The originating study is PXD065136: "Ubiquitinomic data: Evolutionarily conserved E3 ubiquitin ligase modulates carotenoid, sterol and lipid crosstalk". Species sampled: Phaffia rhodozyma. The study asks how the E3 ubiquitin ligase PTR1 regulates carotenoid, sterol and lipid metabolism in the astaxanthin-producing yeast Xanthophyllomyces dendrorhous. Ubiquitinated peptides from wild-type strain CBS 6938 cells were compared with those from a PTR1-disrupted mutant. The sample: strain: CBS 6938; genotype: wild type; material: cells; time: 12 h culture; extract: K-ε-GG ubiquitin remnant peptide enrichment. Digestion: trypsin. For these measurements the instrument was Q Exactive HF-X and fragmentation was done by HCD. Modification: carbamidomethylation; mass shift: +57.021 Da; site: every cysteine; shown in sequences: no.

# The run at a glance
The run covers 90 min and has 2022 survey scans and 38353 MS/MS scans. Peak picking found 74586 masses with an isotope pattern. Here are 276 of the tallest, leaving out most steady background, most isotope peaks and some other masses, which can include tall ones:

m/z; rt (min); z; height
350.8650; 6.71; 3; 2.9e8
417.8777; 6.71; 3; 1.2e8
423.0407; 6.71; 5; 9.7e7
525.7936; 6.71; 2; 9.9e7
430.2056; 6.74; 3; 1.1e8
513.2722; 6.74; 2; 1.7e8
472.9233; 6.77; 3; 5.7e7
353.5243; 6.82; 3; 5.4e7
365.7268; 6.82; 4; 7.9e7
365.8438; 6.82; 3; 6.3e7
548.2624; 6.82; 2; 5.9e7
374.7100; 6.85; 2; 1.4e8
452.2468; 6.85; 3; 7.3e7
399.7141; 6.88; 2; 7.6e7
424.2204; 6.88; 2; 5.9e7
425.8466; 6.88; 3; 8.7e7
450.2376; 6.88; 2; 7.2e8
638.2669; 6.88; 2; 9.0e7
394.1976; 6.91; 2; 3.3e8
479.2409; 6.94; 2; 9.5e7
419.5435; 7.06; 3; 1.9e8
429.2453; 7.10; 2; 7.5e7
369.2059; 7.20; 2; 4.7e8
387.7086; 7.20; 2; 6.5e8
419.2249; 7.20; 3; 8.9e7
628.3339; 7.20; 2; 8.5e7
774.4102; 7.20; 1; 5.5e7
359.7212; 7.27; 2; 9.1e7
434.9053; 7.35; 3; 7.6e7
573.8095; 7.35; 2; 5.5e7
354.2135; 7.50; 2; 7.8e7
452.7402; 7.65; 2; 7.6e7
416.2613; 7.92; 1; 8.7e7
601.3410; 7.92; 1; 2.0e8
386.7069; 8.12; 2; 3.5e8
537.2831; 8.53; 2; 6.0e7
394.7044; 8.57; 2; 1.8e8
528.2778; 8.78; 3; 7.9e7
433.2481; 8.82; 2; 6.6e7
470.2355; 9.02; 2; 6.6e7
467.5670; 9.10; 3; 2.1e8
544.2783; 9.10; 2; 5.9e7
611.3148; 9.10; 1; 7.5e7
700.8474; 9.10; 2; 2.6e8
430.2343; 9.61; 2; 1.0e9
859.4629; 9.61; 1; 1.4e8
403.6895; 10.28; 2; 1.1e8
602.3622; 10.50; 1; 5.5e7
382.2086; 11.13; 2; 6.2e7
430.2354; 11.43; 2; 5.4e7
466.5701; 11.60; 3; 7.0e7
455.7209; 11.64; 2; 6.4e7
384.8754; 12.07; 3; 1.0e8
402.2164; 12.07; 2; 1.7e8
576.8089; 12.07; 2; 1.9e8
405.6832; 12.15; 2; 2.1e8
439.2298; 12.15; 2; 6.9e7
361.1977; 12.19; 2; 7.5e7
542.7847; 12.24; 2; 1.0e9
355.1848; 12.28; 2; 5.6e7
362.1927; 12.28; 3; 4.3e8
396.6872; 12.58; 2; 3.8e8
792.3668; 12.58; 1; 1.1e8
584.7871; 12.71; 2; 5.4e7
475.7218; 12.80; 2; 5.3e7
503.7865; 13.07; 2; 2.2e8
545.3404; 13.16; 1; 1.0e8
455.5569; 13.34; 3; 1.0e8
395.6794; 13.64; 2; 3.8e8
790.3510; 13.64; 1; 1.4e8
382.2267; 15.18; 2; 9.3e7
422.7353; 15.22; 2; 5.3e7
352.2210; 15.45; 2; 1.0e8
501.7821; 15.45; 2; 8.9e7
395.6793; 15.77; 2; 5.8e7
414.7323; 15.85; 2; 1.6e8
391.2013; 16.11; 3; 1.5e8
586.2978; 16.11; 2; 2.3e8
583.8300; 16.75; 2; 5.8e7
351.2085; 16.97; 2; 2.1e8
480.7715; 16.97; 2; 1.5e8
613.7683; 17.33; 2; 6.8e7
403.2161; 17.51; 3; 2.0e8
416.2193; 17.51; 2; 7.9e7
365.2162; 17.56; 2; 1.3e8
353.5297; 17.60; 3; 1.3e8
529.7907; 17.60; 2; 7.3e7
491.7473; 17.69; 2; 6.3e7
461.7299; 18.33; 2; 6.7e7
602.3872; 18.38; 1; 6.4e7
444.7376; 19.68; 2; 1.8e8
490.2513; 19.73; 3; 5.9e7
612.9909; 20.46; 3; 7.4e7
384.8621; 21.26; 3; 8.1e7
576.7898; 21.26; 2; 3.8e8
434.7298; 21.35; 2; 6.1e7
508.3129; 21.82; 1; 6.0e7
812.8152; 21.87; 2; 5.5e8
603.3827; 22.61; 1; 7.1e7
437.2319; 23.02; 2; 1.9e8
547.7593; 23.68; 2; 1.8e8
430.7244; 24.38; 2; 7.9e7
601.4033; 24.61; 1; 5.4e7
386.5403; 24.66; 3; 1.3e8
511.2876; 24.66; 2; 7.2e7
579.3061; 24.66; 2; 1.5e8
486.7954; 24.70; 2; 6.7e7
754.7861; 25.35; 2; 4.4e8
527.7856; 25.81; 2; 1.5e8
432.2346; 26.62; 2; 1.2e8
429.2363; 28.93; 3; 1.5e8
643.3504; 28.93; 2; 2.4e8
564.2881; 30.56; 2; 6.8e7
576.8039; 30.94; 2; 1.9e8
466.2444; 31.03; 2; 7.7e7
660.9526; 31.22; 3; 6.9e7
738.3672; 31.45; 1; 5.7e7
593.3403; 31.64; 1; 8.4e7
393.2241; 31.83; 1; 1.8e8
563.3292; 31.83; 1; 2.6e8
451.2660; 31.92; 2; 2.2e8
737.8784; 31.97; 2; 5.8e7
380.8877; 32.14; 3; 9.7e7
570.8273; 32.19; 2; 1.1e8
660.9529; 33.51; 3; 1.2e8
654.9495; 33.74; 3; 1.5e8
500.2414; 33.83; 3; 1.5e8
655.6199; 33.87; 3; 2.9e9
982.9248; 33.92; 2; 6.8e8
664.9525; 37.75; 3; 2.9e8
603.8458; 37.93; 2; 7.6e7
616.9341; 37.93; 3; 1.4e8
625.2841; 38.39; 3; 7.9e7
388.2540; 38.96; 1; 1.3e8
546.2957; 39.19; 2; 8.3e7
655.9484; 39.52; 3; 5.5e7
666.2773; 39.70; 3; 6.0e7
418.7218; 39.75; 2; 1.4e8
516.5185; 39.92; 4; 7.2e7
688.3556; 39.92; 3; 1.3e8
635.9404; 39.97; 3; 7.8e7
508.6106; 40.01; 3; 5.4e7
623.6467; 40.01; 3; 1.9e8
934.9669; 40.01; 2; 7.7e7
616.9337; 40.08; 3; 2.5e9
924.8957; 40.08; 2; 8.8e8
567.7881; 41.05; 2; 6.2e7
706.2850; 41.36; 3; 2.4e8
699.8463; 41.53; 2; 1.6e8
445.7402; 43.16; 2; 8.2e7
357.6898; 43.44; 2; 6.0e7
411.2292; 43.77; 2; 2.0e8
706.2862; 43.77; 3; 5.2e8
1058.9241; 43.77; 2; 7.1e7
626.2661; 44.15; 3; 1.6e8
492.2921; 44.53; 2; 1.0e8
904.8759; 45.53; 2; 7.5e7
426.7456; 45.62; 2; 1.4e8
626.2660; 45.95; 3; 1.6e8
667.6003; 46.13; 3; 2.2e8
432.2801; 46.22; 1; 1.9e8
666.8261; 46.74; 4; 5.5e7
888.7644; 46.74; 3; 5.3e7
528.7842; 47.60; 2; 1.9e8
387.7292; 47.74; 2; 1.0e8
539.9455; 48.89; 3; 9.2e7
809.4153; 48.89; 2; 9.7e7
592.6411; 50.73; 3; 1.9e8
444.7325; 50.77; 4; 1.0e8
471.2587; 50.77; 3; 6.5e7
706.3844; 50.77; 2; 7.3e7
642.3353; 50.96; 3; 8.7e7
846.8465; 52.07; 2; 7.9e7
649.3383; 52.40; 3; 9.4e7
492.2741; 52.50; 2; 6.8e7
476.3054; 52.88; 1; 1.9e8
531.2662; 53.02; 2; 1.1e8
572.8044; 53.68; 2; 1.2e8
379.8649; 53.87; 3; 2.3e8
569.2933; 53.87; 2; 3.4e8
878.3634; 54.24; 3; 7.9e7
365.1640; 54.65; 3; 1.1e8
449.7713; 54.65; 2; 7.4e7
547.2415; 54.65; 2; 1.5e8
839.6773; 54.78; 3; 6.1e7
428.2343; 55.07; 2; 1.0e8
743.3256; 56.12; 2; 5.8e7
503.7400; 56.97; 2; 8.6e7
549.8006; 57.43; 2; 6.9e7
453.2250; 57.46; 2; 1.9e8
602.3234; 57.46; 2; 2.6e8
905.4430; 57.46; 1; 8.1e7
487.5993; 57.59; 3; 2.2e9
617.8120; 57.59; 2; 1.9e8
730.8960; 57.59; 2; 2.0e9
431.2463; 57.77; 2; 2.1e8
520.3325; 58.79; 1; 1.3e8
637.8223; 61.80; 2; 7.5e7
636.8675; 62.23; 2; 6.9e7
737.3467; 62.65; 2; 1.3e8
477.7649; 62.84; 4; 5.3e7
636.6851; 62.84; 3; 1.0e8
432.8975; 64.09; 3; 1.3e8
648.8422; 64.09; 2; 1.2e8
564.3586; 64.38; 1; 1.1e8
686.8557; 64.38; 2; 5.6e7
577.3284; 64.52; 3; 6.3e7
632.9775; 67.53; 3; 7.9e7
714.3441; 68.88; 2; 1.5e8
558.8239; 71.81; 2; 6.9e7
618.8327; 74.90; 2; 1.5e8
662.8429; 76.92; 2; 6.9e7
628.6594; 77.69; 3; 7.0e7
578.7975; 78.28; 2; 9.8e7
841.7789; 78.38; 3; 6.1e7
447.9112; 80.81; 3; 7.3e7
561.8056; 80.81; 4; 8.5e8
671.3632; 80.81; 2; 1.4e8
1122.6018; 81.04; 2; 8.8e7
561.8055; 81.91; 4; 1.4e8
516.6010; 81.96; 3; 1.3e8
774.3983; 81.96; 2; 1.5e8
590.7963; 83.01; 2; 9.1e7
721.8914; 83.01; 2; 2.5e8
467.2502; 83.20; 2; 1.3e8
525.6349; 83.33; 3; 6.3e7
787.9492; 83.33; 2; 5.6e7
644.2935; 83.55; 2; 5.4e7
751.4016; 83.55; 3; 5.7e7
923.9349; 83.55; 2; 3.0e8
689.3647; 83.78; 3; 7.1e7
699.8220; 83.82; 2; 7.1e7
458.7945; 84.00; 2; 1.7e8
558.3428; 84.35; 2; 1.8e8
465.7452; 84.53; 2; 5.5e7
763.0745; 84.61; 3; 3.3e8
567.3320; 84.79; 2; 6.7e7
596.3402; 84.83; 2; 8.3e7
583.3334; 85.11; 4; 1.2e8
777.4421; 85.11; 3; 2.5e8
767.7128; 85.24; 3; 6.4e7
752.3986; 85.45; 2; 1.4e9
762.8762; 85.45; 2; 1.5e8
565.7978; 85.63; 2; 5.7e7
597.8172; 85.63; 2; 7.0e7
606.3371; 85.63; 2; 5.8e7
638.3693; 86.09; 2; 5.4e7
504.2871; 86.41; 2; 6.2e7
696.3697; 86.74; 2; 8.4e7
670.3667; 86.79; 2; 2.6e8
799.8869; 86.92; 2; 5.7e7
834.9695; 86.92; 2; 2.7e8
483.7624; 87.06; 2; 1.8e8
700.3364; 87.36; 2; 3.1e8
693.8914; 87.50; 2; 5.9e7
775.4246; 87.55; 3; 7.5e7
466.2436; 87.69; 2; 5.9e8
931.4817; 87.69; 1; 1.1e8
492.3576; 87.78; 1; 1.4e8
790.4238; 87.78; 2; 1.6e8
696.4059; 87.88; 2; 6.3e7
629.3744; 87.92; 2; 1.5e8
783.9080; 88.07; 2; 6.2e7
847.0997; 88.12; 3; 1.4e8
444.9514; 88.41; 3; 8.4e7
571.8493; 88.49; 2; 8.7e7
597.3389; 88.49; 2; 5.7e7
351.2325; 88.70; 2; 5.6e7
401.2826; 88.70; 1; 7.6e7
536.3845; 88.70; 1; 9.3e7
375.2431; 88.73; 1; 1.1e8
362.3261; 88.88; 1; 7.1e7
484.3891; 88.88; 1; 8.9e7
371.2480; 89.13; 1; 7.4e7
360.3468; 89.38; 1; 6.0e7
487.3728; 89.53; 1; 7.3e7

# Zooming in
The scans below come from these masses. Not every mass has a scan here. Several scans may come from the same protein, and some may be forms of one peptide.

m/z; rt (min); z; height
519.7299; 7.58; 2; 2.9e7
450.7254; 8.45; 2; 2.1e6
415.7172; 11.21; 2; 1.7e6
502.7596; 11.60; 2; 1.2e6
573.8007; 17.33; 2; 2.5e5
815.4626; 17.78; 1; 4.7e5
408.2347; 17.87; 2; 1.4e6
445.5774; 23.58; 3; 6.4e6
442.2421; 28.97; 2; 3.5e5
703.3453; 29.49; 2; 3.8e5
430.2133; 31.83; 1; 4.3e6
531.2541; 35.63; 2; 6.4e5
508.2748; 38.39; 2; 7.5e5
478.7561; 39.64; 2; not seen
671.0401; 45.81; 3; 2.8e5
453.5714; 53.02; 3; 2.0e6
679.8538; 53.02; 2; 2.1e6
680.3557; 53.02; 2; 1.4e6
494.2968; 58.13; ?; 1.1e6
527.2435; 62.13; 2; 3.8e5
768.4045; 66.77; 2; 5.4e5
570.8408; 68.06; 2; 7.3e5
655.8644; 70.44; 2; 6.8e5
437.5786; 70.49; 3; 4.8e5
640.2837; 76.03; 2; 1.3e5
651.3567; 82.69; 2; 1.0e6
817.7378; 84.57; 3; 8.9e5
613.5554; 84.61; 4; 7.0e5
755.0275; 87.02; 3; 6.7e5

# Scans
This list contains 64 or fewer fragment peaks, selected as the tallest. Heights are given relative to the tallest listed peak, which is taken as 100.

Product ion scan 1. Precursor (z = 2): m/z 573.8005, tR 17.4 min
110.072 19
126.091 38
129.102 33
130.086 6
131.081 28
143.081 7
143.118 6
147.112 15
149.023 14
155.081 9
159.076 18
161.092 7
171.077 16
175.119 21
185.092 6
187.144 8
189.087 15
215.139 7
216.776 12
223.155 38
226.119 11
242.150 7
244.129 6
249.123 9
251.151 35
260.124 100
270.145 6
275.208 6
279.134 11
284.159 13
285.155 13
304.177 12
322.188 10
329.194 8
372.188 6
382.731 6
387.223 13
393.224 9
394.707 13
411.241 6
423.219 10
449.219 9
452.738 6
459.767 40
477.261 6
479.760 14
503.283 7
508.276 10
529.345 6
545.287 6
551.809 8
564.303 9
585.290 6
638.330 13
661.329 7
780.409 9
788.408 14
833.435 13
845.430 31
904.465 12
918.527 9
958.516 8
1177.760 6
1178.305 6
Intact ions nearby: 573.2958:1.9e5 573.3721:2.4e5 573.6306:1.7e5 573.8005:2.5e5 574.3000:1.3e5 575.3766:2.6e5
Sequence: STLGPK(+114.04)GMNK
Assignment confidence: fairly high
Could also be: none in contention
From: CCT-beta (A0A0F7STE9, Phaffia rhodozyma)
Labelled peaks: 129.102 -> y1-18, 845.430 -> y7, 171.077 -> b2-18, 147.112 -> y1, 189.087 -> b2, 479.760 -> y8(2+), 788.408 -> y6, 284.159 -> b3-18, 394.707 -> y6(2+), 423.219 -> y7(2+), 449.219 -> y4, 958.516 -> y8, 161.092 -> a2, 130.086 -> y1-17, 244.129 -> y2-17

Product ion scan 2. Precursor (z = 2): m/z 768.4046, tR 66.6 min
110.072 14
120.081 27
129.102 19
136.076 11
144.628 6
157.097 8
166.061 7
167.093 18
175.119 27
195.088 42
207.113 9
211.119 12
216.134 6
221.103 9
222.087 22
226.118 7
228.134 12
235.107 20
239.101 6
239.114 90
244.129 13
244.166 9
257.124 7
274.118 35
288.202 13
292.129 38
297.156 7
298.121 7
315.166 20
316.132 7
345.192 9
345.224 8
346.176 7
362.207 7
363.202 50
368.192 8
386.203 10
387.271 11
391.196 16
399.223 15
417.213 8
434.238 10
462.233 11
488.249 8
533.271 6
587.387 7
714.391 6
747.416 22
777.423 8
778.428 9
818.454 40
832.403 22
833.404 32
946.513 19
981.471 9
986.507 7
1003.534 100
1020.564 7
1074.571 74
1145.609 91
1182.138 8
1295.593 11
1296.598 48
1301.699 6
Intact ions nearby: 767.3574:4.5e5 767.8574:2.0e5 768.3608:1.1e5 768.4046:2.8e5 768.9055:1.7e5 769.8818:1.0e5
Sequence: FSGVAAGQACTVVLR
Assignment confidence: high
Could also be: none in contention
From: CCT-beta (A0A0F7STE9, Phaffia rhodozyma)
Labelled peaks: 1003.534 -> y9, 1145.609 -> y11, 1074.571 -> y10, 363.202 -> a4, 818.454 -> y7, 292.129 -> b3, 274.118 -> b3-18, 120.081 -> Imm-F, 175.119 -> y1, 747.416 -> y6, 315.166 -> internal SGVA, 235.107 -> b2, 129.102 -> internal GV-28, 946.513 -> y8, 391.196 -> b4, 244.129 -> internal SGV, 288.202 -> y2, 228.134 -> internal GVA, 387.271 -> y3, 462.233 -> b5, 434.238 -> a5, 207.113 -> a2, 157.097 -> internal GV, 587.387 -> y5, 226.118 -> internal SGV-18, 257.124 -> internal AGQ, 986.507 -> y9-17, 1301.699 -> y13, 533.271 -> b6

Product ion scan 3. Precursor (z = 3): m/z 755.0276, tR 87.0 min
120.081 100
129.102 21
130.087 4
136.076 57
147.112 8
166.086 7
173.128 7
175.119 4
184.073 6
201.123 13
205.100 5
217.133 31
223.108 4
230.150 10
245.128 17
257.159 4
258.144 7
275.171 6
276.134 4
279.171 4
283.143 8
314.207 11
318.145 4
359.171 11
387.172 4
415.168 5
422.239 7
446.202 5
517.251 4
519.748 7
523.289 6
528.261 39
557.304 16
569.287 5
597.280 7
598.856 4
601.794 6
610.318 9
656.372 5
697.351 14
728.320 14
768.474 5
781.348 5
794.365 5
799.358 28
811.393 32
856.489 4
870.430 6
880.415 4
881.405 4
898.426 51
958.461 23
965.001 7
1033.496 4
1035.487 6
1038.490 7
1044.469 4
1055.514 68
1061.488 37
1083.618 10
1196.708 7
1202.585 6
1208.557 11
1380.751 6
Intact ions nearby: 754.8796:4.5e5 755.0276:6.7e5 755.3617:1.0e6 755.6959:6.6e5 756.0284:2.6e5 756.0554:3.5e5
Sequence: TMLNHMAVYFPFNSSTFQK
Assignment confidence: high
Could also be: none in contention
From: Pre-rRNA-processing protein (A0A0F7SRI0, Phaffia rhodozyma)
Labelled peaks: 120.081 -> Imm-F, 1055.514 -> y9, 136.076 -> Imm-Y, 898.426 -> b8, 528.261 -> y9(2+), 1061.488 -> b9, 811.393 -> y7, 217.133 -> internal FP-28, 799.358 -> b7, 958.461 -> y8, 129.102 -> y1-18, 245.128 -> internal FP, 728.320 -> b6, 697.351 -> y6, 359.171 -> internal PFN, 1208.557 -> b10, 610.318 -> y5, 147.112 -> y1, 597.280 -> b5, 422.239 -> y3, 519.748 -> y9-17(2+), 258.144 -> y2-17, 1038.490 -> y9-17, 275.171 -> y2, 523.289 -> y4, 601.794 -> y10(2+), 1202.585 -> y10, 870.430 -> a8, 794.365 -> y7-17, 781.348 -> b7-18, 569.287 -> a5, 446.202 -> internal PFNS, 205.100 -> a2, 881.405 -> b8-17, 257.159 -> y2-18, 1033.496 -> a9, 880.415 -> b8-18, 1044.469 -> b9-17, 276.134 -> internal FQ, 130.087 -> y1-17
Probably mixed in: TSFPQWHPQDLATVVPGLDR, 3+, precursor 755.39. Ions: 175.119 -> y1, 557.304 -> y5, 656.372 -> y6, 856.489 -> y8, 1380.751 -> y13

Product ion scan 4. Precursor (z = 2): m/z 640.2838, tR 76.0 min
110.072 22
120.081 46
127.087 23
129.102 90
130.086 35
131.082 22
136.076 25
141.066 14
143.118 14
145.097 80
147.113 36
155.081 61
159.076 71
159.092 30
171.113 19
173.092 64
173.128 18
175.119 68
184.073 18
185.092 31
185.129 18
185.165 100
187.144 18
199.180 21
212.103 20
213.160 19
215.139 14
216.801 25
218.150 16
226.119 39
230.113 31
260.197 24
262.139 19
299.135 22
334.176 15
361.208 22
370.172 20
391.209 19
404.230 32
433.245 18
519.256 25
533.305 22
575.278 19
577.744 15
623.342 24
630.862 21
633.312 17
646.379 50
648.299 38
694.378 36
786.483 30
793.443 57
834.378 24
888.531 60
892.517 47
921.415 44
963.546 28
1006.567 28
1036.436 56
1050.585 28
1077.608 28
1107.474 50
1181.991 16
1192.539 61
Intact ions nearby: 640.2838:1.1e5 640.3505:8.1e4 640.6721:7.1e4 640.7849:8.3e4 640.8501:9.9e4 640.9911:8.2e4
Sequence: ATADSWEDWAK
Assignment confidence: high
Could also be: none in contention
From: chitin deacetylase (A0A0F7SG52, Phaffia rhodozyma)
Labelled peaks: 129.102 -> y1-18, 145.097 -> a2, 173.092 -> b2, 155.081 -> b2-18, 1036.436 -> y8, 1107.474 -> y9, 921.415 -> y7, 226.119 -> b3-18, 648.299 -> y5, 147.113 -> y1, 130.086 -> y1-17, 404.230 -> y3, 159.092 -> Imm-W, 519.256 -> y4, 834.378 -> y6, 218.150 -> y2
Probably mixed in: TGASAVVAYVVDK, 2+, precursor 640.35. Ions: 159.076 -> b2, 230.113 -> b3, 262.139 -> y2, 361.208 -> y3, 623.342 -> y5, 694.378 -> y6, 793.443 -> y7, 892.517 -> y8, 963.546 -> y9, 1050.585 -> y10

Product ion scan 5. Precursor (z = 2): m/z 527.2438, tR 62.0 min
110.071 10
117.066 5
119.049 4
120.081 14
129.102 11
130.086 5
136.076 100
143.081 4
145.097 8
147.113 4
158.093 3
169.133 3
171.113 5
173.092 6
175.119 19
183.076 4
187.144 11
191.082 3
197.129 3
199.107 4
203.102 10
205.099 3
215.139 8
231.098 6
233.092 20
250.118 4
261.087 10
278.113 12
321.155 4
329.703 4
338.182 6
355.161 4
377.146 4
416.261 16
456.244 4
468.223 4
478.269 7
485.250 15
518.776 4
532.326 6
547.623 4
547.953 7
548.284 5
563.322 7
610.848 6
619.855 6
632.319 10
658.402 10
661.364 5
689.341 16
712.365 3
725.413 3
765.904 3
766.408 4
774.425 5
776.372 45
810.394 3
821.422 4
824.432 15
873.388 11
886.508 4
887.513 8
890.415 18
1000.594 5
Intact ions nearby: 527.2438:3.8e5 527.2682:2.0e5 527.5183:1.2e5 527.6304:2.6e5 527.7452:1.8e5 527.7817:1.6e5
Sequence: YNSGFFYR
Assignment confidence: high
Could also be: none in contention
From: Glycosyltransferase family 15 protein (A0A0F7SXZ0, Phaffia rhodozyma)
Labelled peaks: 136.076 -> Imm-Y, 776.372 -> y6, 175.119 -> y1, 890.415 -> y7, 689.341 -> y5, 485.250 -> y3, 120.081 -> Imm-F, 278.113 -> b2, 873.388 -> y7-17, 261.087 -> b2-17, 632.319 -> y4, 338.182 -> y2, 250.118 -> a2, 321.155 -> y2-17, 468.223 -> y3-17, 205.099 -> internal GF, 158.093 -> y1-17

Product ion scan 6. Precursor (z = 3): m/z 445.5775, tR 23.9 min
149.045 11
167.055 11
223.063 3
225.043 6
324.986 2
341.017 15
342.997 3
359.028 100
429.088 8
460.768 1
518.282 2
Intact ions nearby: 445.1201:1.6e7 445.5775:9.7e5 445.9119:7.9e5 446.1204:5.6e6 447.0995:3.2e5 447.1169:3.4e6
Sequence: unassigned

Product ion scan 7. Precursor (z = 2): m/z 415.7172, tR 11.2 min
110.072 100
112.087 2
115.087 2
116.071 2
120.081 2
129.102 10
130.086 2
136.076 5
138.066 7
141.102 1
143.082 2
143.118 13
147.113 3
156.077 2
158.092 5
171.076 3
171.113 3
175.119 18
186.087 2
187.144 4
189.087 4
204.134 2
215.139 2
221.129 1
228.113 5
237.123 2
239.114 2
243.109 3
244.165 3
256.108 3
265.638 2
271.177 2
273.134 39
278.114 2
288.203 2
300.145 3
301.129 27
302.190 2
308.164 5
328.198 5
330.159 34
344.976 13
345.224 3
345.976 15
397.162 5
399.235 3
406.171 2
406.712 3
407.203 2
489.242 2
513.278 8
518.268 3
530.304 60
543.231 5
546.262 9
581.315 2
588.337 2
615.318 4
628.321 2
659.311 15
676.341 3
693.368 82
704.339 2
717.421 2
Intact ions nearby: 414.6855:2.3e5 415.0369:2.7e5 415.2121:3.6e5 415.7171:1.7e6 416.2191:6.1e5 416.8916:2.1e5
Sequence: HYNAGIR
Assignment confidence: high
Could also be: none in contention
From: Pre-rRNA-processing protein (A0A0F7SRI0, Phaffia rhodozyma)
Labelled peaks: 110.072 -> Imm-H, 693.368 -> y6, 530.304 -> y5, 273.134 -> a2, 301.129 -> b2, 175.119 -> y1, 143.118 -> internal GI-28, 513.278 -> y5-17, 136.076 -> Imm-Y, 328.198 -> y3-17, 158.092 -> y1-17, 543.231 -> b5, 397.162 -> b3-18, 399.235 -> y4-17, 406.712 -> precursor-18(2+), 676.341 -> y6-17, 171.113 -> internal GI, 243.109 -> internal NAG, 345.224 -> y3, 288.203 -> y2, 278.114 -> internal YN, 271.177 -> y2-17, 406.171 -> internal YNAG, 407.203 -> precursor-17(2+), 112.087 -> Imm-R-17, 186.087 -> internal NA

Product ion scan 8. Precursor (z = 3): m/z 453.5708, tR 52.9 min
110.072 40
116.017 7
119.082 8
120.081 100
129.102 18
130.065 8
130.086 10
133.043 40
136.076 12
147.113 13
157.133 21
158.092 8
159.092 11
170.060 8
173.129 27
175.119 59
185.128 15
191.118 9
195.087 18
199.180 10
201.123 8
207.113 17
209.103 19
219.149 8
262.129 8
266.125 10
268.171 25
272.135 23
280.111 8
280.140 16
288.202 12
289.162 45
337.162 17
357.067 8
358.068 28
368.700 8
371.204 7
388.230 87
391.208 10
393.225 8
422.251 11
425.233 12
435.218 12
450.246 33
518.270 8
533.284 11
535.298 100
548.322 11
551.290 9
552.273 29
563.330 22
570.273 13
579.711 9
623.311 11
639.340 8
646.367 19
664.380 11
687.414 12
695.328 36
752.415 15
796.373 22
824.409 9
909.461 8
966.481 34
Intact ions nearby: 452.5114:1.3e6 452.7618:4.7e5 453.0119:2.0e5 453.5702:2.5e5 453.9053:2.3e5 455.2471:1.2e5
Sequence: IAAHGITCFVNR
Assignment confidence: high
Could also be: none in contention
From: CCT-beta (A0A0F7STE9, Phaffia rhodozyma)
Labelled peaks: 535.298 -> y4, 120.081 -> Imm-F, 388.230 -> y3, 175.119 -> y1, 289.162 -> y2, 110.072 -> Imm-H, 133.043 -> Imm-C(cam), 695.328 -> y5, 966.481 -> y8, 450.246 -> b5, 552.273 -> y9(2+), 272.135 -> y2-17, 563.330 -> b6, 796.373 -> y6, 157.133 -> a2, 209.103 -> internal AH, 646.367 -> b7-18, 195.087 -> internal HG, 337.162 -> internal AAHG, 280.140 -> internal AAH, 185.128 -> b2, 422.251 -> a5, 664.380 -> b7, 623.311 -> y11(2+), 266.125 -> internal AHG, 824.409 -> b8, 158.092 -> y1-17, 393.225 -> b4, 909.461 -> y7, 518.270 -> y4-17, 371.204 -> y3-17

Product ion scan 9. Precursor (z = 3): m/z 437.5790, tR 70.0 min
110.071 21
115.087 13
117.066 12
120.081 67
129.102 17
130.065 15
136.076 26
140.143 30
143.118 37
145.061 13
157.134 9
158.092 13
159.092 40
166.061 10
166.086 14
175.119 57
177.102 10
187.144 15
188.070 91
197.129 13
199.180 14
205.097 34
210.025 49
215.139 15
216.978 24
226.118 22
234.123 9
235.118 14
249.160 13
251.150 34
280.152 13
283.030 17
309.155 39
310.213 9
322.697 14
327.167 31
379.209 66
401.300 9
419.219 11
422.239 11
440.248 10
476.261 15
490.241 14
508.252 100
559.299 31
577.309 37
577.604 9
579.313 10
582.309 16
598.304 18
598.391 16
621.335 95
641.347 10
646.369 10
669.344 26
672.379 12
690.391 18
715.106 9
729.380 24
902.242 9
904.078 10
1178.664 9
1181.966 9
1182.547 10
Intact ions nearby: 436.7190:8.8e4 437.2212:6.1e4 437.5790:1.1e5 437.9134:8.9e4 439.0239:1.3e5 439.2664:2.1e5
Sequence: IHPQTIIEGFR
Assignment confidence: high
Could also be: none in contention
From: CCT-beta (A0A0F7STE9, Phaffia rhodozyma)
Labelled peaks: 508.252 -> y4, 621.335 -> y5, 120.081 -> Imm-F, 379.209 -> y3, 175.119 -> y1, 309.155 -> internal PQT-18, 577.309 -> b5, 251.150 -> b2, 327.167 -> internal PQT, 559.299 -> b5-18, 110.071 -> Imm-H, 690.391 -> b6, 476.261 -> b4, 490.241 -> y4-18, 158.092 -> y1-17, 280.152 -> b5-18(2+), 672.379 -> b6-18, 440.248 -> internal PQTI

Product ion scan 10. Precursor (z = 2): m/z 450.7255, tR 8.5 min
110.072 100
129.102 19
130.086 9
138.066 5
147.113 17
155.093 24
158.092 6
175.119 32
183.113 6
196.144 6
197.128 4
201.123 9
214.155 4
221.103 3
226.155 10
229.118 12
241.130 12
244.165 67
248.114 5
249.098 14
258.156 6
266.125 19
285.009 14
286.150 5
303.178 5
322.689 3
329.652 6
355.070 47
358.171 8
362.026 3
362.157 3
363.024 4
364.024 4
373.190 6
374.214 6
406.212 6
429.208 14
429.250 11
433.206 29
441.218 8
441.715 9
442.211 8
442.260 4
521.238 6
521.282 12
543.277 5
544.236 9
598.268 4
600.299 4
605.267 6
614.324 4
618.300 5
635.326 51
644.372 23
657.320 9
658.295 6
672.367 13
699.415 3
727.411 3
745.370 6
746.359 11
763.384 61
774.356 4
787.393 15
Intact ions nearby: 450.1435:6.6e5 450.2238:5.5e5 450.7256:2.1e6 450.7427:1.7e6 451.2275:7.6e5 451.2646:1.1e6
Sequence: HQNFAQR
Assignment confidence: high
Could also be: none in contention
From: Uncharacterized protein (A0A0F7SEY6, Phaffia rhodozyma)
Labelled peaks: 110.072 -> Imm-H, 763.384 -> y6, 635.326 -> y5, 175.119 -> y1, 266.125 -> b2, 249.098 -> b2-17, 521.282 -> y4, 746.359 -> y6-17, 441.715 -> precursor-18(2+), 442.211 -> precursor-17(2+), 158.092 -> y1-17, 374.214 -> y3, 286.150 -> y2-17, 618.300 -> y5-17, 303.178 -> y2, 248.114 -> b2-18, 598.268 -> b5, 362.157 -> b3-18

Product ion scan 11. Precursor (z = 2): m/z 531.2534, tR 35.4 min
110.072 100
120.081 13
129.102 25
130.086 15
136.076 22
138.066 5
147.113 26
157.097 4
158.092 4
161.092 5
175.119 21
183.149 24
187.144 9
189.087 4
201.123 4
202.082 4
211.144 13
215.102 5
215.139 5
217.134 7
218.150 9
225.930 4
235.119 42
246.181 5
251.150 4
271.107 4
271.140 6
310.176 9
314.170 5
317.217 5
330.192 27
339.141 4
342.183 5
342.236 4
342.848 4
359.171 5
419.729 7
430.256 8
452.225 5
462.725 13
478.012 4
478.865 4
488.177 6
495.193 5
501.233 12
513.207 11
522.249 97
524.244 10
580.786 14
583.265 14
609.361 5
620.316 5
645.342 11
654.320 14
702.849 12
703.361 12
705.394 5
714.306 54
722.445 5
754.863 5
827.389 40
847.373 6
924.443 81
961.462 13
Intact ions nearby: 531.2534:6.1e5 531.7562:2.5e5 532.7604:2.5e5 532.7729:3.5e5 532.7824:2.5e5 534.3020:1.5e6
Sequence: HPLMMNYR
Assignment confidence: high
Could also be: none in contention
From: Glycosyltransferase family 15 protein (A0A0F7SXZ0, Phaffia rhodozyma)
Labelled peaks: 110.072 -> Imm-H, 522.249 -> precursor-18(2+), 924.443 -> y7, 714.306 -> y5, 235.119 -> b2, 827.389 -> y6, 330.192 -> b3-18, 183.149 -> internal PL-28, 136.076 -> Imm-Y, 175.119 -> y1, 583.265 -> y4, 462.725 -> y7(2+), 211.144 -> internal PL, 342.183 -> internal PLM, 452.225 -> y3, 158.092 -> y1-17

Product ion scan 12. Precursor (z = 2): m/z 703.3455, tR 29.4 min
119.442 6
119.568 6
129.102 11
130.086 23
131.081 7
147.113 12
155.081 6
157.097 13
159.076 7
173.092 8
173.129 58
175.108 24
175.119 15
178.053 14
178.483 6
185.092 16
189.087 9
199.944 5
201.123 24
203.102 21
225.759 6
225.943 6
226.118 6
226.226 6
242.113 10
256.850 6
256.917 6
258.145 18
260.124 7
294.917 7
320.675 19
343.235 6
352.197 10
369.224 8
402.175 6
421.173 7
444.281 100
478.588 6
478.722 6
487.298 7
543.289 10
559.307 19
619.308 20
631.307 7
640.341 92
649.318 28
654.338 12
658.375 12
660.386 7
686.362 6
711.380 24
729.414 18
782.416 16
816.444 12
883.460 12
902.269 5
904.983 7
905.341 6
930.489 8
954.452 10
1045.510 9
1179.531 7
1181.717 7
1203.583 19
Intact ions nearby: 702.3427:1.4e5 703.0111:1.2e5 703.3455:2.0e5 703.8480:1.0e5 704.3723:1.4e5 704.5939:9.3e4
Sequence: TTGTDNSAVDPSIK
Assignment confidence: high
Could also be: none in contention
From: Uncharacterized protein (A0A0F7SEY6, Phaffia rhodozyma)
Labelled peaks: 444.281 -> y4, 175.108 -> a2, 130.086 -> y1-17, 203.102 -> b2, 1203.583 -> y12, 559.307 -> y5, 258.145 -> internal SAV, 729.414 -> y7, 185.092 -> b2-18, 658.375 -> y6, 147.113 -> y1, 816.444 -> y8, 129.102 -> y1-18, 242.113 -> b3-18, 1045.510 -> y10, 930.489 -> y9, 260.124 -> b3

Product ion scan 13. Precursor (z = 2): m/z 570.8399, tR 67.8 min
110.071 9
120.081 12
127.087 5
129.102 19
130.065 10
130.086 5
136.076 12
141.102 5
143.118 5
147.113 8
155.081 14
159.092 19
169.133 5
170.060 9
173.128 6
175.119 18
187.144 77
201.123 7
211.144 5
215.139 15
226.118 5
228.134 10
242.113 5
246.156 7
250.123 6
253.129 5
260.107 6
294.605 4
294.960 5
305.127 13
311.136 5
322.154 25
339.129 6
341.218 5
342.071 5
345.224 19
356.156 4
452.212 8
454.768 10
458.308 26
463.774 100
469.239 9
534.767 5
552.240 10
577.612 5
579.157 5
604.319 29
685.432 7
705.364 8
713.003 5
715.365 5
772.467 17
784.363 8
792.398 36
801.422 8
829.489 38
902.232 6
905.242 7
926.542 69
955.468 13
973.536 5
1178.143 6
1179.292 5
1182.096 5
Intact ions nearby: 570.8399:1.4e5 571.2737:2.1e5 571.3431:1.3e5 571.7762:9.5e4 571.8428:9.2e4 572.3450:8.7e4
Sequence: TIPGSNLIVAR
Assignment confidence: high
Could also be: none in contention
From: Structural maintenance of chromosomes protein (A0A0F7SQD6, Phaffia rhodozyma)
Labelled peaks: 463.774 -> y9(2+), 187.144 -> a2, 926.542 -> y9, 829.489 -> y8, 458.308 -> y4, 345.224 -> y3, 175.119 -> y1, 772.467 -> y7, 215.139 -> b2, 155.081 -> internal PG, 228.134 -> internal NL, 454.768 -> y9-18(2+), 469.239 -> internal PGSNL, 685.432 -> y6, 246.156 -> y2, 127.087 -> internal PG-28, 242.113 -> internal PGS, 341.218 -> internal NLI, 211.144 -> internal IP, 356.156 -> internal PGSN

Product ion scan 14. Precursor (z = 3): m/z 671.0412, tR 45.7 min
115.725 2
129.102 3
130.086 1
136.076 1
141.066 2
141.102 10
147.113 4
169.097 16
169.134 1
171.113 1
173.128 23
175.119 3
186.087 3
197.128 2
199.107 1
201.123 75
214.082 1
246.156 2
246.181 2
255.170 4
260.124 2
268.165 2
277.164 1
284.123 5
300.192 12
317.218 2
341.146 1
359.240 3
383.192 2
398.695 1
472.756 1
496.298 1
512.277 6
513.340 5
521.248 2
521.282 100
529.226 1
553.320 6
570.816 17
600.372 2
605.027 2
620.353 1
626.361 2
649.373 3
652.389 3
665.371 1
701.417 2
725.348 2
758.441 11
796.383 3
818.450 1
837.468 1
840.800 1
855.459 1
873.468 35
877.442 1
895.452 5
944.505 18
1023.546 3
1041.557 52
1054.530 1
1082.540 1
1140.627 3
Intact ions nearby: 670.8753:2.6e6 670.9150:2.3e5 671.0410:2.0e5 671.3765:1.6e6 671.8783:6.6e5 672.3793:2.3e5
Sequence: no confident match

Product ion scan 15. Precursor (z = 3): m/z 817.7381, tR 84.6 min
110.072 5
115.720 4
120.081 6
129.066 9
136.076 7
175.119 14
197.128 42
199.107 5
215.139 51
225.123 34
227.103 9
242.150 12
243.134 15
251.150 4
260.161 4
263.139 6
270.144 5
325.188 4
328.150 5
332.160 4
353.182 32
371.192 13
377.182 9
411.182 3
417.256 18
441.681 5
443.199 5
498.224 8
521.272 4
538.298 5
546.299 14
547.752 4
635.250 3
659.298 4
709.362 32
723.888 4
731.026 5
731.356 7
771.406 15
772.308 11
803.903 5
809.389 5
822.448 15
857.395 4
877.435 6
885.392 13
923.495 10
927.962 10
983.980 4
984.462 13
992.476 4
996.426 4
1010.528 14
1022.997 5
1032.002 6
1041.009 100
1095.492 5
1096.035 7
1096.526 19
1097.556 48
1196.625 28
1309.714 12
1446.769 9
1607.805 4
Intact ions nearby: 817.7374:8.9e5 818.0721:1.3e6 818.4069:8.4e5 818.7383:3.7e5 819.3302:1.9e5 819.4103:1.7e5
Sequence: EIQPETFCHLVSSTLYEK(+114.04)R
Assignment confidence: high
Could also be: none in contention
From: Proteasome subunit beta (A0A0F7SKD3, Phaffia rhodozyma)
Labelled peaks: 1041.009 -> y16(2+), 215.139 -> a2, 1097.556 -> y8, 225.123 -> b2-18, 709.362 -> y4, 353.182 -> b3-18, 1196.625 -> y9, 1096.526 -> y17-17(2+), 417.256 -> y2, 822.448 -> y5, 243.134 -> b2, 546.299 -> y3, 175.119 -> y1, 1010.528 -> y7, 371.192 -> b3, 242.150 -> internal IQ, 1309.714 -> y10, 772.308 -> internal PETFCH, 923.495 -> y6, 927.962 -> y14(2+), 1446.769 -> y11, 227.103 -> internal PE, 1096.035 -> y17-18(2+), 136.076 -> Imm-Y, 877.435 -> y13(2+), 1032.002 -> y16-18(2+), 120.081 -> Imm-F, 328.150 -> internal PET, 110.072 -> Imm-H, 199.107 -> internal PE-28, 803.903 -> y12(2+), 992.476 -> y15(2+), 251.150 -> internal HL, 723.888 -> y11(2+), 411.182 -> internal CHL, 635.250 -> internal PETFC

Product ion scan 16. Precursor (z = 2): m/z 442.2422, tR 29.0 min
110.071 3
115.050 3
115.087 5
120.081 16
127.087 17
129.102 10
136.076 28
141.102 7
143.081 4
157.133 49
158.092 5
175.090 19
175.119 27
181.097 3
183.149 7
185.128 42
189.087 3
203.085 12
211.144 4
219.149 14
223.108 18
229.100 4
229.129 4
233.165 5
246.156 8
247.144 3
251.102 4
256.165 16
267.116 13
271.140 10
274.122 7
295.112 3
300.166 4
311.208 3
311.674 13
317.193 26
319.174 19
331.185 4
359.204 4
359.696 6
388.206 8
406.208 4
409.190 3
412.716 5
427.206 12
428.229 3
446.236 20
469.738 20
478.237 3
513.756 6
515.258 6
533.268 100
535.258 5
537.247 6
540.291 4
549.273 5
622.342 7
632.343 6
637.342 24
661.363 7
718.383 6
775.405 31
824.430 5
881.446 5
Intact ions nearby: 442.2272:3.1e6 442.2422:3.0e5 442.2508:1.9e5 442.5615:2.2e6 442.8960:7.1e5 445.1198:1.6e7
Sequence: VFPIHDR
Assignment confidence: medium
Could also be: none in contention
From: Proteasome subunit beta (A0A0F7SKD3, Phaffia rhodozyma), if the peptide is right
Labelled peaks: 175.119 -> y1, 637.342 -> y5, 319.174 -> y5(2+), 120.081 -> Imm-F, 219.149 -> a2, 427.206 -> y3, 158.092 -> y1-17, 540.291 -> y4, 247.144 -> b2, 110.071 -> Imm-H, 409.190 -> y3-18

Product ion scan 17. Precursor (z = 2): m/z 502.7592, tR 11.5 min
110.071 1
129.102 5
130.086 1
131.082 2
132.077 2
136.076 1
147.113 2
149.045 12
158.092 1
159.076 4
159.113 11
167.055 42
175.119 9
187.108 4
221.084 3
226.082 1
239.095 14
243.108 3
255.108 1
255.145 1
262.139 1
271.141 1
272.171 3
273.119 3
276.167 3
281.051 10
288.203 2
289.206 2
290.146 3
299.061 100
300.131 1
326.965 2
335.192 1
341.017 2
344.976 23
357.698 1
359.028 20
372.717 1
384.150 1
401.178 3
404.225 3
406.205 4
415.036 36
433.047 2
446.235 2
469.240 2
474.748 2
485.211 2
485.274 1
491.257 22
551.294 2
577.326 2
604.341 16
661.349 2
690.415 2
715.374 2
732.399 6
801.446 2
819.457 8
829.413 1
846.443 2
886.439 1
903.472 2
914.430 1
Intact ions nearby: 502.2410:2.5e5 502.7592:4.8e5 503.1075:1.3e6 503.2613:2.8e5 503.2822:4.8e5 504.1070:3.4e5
Sequence: TGNQLSQTR
Assignment confidence: high
Could also be: none in contention
From: WW domain-containing protein (A0A0F7SII2, Phaffia rhodozyma)
Labelled peaks: 491.257 -> y4, 604.341 -> y5, 175.119 -> y1, 732.399 -> y6, 159.076 -> b2, 273.119 -> b3, 404.225 -> y3, 276.167 -> y2, 401.178 -> b4, 715.374 -> y6-17, 131.082 -> a2, 846.443 -> y7, 903.472 -> y8, 829.413 -> y7-17, 384.150 -> b4-17, 158.092 -> y1-17, 886.439 -> y8-17, 357.698 -> y6-18(2+), 255.108 -> b3-18

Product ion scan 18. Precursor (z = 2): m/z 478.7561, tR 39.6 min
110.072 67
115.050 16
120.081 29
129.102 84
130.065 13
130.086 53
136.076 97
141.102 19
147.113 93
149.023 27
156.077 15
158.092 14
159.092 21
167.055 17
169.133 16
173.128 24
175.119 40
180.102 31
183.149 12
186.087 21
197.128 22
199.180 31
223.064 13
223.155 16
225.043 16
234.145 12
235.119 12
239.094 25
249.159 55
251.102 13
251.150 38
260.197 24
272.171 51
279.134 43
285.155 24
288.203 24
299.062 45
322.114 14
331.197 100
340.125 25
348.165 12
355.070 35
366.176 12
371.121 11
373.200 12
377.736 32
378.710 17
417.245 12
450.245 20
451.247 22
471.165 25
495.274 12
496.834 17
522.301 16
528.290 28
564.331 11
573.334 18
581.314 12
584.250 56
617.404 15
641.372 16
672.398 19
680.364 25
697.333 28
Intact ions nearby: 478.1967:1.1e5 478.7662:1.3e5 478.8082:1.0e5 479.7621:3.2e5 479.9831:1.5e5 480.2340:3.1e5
Sequence: IYSYVPSK
Assignment confidence: low
Could also be: none in contention
From: Glycosyltransferase family 15 protein (A0A0F7SXZ0, Phaffia rhodozyma), if the peptide is right
Labelled peaks: 331.197 -> y3, 136.076 -> Imm-Y, 147.113 -> y1, 129.102 -> y1-18, 249.159 -> a2, 130.086 -> y1-17, 680.364 -> y6, 234.145 -> y2

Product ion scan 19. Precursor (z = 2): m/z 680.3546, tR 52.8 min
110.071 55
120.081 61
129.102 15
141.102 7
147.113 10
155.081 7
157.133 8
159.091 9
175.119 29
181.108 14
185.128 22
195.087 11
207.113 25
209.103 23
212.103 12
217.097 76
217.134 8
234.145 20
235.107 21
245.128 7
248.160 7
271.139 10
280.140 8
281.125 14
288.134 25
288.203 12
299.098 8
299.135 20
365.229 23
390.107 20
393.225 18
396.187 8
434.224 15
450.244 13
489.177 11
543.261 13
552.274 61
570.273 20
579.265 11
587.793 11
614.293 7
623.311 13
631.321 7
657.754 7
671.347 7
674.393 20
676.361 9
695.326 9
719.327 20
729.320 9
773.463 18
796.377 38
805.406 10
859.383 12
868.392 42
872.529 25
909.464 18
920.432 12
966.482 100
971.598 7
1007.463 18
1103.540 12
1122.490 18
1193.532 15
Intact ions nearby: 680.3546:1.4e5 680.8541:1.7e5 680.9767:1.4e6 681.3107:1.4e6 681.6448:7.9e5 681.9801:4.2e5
Sequence: IAAHGITCFVNR at M+1
Assignment confidence: high
Could also be: none in contention
From: CCT-beta (A0A0F7STE9, Phaffia rhodozyma)
Labelled peaks: 966.482 -> y8, 120.081 -> Imm-F, 552.274 -> y9(2+), 110.071 -> Imm-H, 796.377 -> y6, 175.119 -> y1, 365.229 -> a4, 209.103 -> internal AH, 185.128 -> b2, 909.464 -> y7, 393.225 -> b4, 181.108 -> internal AH-28, 450.244 -> b5, 623.311 -> y11(2+), 1103.540 -> y9, 587.793 -> y10(2+), 195.087 -> internal HG, 695.326 -> y5, 157.133 -> a2, 280.140 -> internal AAH

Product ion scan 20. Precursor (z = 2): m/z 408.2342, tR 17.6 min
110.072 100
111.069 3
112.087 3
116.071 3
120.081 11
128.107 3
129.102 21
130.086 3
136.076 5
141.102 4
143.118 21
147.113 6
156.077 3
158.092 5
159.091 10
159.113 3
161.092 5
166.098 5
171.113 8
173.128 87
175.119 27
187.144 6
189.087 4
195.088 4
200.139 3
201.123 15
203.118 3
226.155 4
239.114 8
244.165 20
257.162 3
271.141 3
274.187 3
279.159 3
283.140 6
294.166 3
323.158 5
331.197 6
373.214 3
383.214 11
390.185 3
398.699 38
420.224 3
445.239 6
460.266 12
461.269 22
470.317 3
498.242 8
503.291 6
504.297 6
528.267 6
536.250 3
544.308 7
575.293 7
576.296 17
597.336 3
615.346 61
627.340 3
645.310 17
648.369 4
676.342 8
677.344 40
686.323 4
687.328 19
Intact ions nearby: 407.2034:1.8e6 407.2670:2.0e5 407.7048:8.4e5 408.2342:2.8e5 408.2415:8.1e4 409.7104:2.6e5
Sequence: SIAVNSPK
Assignment confidence: high
Could also be: none in contention
From: CCT-beta (A0A0F7STE9, Phaffia rhodozyma)
Labelled peaks: 173.128 -> a2, 615.346 -> y6, 129.102 -> y1-18, 244.165 -> y2, 201.123 -> b2, 544.308 -> y5, 147.113 -> y1, 445.239 -> y4, 331.197 -> y3, 226.155 -> y2-18, 130.086 -> y1-17, 597.336 -> y6-18

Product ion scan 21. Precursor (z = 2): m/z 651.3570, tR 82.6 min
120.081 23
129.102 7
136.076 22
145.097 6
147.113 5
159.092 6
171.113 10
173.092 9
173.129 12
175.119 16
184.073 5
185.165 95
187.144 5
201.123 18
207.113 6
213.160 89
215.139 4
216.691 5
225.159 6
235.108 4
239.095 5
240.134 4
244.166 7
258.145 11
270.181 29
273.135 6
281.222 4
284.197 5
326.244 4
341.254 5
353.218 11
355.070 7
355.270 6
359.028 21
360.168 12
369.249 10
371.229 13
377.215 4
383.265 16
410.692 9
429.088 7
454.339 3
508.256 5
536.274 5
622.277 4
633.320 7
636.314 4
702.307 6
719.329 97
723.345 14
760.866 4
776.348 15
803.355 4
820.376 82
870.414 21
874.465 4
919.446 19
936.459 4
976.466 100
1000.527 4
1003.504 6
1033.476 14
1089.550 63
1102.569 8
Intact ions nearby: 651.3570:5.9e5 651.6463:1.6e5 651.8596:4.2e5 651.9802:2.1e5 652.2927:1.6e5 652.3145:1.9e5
Sequence: LVIGVTPTCWR
Assignment confidence: high
Could also be: none in contention
From: chitin deacetylase (A0A0F7SG52, Phaffia rhodozyma)
Labelled peaks: 976.466 -> y8, 719.329 -> y5, 185.165 -> a2, 213.160 -> b2, 820.376 -> y6, 1089.550 -> y9, 270.181 -> internal VIG, 919.446 -> y7, 201.123 -> internal VT, 383.265 -> b4, 175.119 -> y1, 371.229 -> internal IGVT, 173.129 -> internal VT-28, 360.168 -> y5(2+), 258.145 -> internal GVT, 369.249 -> internal VIGV, 171.113 -> internal IG, 410.692 -> y6(2+), 702.307 -> y5-17, 159.092 -> Imm-W, 355.270 -> a4, 536.274 -> y9-18(2+), 622.277 -> y4, 326.244 -> b3, 803.355 -> y6-17, 240.134 -> internal GVT-18

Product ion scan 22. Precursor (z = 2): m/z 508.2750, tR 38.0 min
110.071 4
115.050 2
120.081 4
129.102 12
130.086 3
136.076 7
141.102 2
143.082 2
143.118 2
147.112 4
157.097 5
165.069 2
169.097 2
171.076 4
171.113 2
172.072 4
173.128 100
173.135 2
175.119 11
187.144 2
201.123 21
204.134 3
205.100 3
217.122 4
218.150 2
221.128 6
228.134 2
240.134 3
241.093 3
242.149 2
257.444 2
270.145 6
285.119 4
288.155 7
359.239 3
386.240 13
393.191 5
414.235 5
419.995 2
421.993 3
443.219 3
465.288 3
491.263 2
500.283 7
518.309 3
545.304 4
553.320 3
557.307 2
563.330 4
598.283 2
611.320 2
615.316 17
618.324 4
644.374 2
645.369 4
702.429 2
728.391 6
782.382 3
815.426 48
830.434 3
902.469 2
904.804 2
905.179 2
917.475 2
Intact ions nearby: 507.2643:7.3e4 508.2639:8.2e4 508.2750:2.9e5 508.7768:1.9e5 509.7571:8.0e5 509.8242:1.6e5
Sequence: SISLDNPAAK
Assignment confidence: high
Could also be: none in contention
From: CCT-beta (A0A0F7STE9, Phaffia rhodozyma)
Labelled peaks: 173.128 -> a2, 815.426 -> y8, 201.123 -> b2, 615.316 -> y6, 386.240 -> y4, 129.102 -> y1-18, 288.155 -> b3, 500.283 -> y5, 270.145 -> b3-18, 728.391 -> y7, 147.112 -> y1, 240.134 -> internal PAA, 130.086 -> y1-17, 218.150 -> y2, 169.097 -> internal PA, 598.283 -> y6-17, 143.082 -> internal AA, 141.102 -> internal PA-28

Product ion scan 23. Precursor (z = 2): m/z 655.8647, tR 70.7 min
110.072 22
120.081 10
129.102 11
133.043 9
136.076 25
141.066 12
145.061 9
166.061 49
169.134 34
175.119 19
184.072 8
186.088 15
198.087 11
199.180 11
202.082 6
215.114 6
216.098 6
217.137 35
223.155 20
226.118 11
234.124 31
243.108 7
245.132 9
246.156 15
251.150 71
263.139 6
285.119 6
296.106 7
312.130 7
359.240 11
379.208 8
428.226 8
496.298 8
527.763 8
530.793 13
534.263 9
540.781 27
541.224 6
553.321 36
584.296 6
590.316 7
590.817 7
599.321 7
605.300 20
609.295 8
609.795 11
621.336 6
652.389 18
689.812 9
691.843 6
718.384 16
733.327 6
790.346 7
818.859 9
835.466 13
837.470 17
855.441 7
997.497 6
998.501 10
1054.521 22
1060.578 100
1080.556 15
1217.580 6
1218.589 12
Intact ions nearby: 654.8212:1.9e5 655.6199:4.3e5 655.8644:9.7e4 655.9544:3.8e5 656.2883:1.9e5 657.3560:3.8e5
Same neutral mass as scan 9, in a different charge state. Shared peaks include scan 9's b2, y1, y3 and y5.
Sequence: IHPQTIIEGFR
Assignment confidence: high
Could also be: none in contention
From: CCT-beta (A0A0F7STE9, Phaffia rhodozyma)
Labelled peaks: 1060.578 -> y9, 251.150 -> b2, 110.072 -> Imm-H, 223.155 -> a2, 175.119 -> y1, 530.793 -> y9(2+), 835.466 -> y7, 120.081 -> Imm-F, 379.208 -> y3, 590.817 -> y10-18(2+) M+1, 599.321 -> y10(2+), 590.316 -> y10-18(2+), 621.336 -> y5
Probably mixed in: GGAGSGGGSCYGCGQVGHLAR, 3+, precursor 655.62. Ions: 186.088 -> b3, 243.108 -> b4, 246.156 -> y2, 359.240 -> y3, 496.298 -> y4, 553.321 -> y5, 652.389 -> y6, 837.470 -> y8, 997.497 -> y9, 1054.521 -> y10, 1217.580 -> y11

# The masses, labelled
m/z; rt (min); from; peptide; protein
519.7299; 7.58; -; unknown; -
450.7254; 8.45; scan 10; HQNFAQR; Uncharacterized protein (A0A0F7SEY6)
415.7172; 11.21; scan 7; HYNAGIR; Pre-rRNA-processing protein (A0A0F7SRI0)
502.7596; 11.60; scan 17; TGNQLSQTR; WW domain-containing protein (A0A0F7SII2)
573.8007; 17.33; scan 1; STLGPK(+114.04)GMNK; CCT-beta (A0A0F7STE9)
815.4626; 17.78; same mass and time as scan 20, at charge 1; SIAVNSPK; CCT-beta (A0A0F7STE9)
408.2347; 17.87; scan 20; SIAVNSPK; CCT-beta (A0A0F7STE9)
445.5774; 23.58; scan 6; unknown; -
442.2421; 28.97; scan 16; VFPIHDR (uncertain); Proteasome subunit beta (A0A0F7SKD3), if the peptide is right
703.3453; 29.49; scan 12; TTGTDNSAVDPSIK; Uncharacterized protein (A0A0F7SEY6)
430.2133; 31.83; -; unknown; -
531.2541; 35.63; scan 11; HPLMMNYR; Glycosyltransferase family 15 protein (A0A0F7SXZ0)
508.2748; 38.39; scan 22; SISLDNPAAK; CCT-beta (A0A0F7STE9)
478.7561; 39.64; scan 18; IYSYVPSK (only a guess); Glycosyltransferase family 15 protein (A0A0F7SXZ0), if the peptide is right
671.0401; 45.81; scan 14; unknown; -
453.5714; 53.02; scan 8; IAAHGITCFVNR; CCT-beta (A0A0F7STE9)
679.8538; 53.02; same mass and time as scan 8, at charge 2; IAAHGITCFVNR; CCT-beta (A0A0F7STE9)
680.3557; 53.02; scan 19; IAAHGITCFVNR at M+1; CCT-beta (A0A0F7STE9)
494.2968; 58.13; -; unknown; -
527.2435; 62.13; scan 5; YNSGFFYR; Glycosyltransferase family 15 protein (A0A0F7SXZ0)
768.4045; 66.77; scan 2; FSGVAAGQACTVVLR; CCT-beta (A0A0F7STE9)
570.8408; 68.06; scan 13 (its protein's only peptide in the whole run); TIPGSNLIVAR; Structural maintenance of chromosomes protein (A0A0F7SQD6) (rests on one peptide)
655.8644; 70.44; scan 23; IHPQTIIEGFR; CCT-beta (A0A0F7STE9)
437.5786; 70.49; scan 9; IHPQTIIEGFR; CCT-beta (A0A0F7STE9)
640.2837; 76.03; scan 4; ATADSWEDWAK; chitin deacetylase (A0A0F7SG52)
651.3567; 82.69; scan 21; LVIGVTPTCWR; chitin deacetylase (A0A0F7SG52)
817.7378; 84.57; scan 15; EIQPETFCHLVSSTLYEK(+114.04)R; Proteasome subunit beta (A0A0F7SKD3)
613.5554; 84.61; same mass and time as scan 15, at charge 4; EIQPETFCHLVSSTLYEK(+114.04)R; Proteasome subunit beta (A0A0F7SKD3)
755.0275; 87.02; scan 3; TMLNHMAVYFPFNSSTFQK; Pre-rRNA-processing protein (A0A0F7SRI0)

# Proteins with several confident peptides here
- Scans 1, 2, 8, 9, 19, 20, 22 and 23: 6 peptides of CCT-beta (A0A0F7STE9, Phaffia rhodozyma). These scans cover residues 33-42, 64-73, 112-122, 214-221, 273-284 and 353-367 of its 521 residues.
- Scans 3 and 7: 2 peptides of Pre-rRNA-processing protein (A0A0F7SRI0, Phaffia rhodozyma). These scans cover residues 75-81 and 434-452 of its 785 residues.
- Scans 4 and 21: 2 peptides of chitin deacetylase (A0A0F7SG52, Phaffia rhodozyma). These scans cover residues 55-65 and 259-269 of its 469 residues.
- Scans 5 and 11: 2 peptides of Glycosyltransferase family 15 protein (A0A0F7SXZ0, Phaffia rhodozyma). These scans cover residues 216-231 of its 428 residues. Scan 18 may belong here too.
- Scans 10 and 12: 2 peptides of Uncharacterized protein (A0A0F7SEY6, Phaffia rhodozyma). These scans cover residues 130-150 of its 426 residues.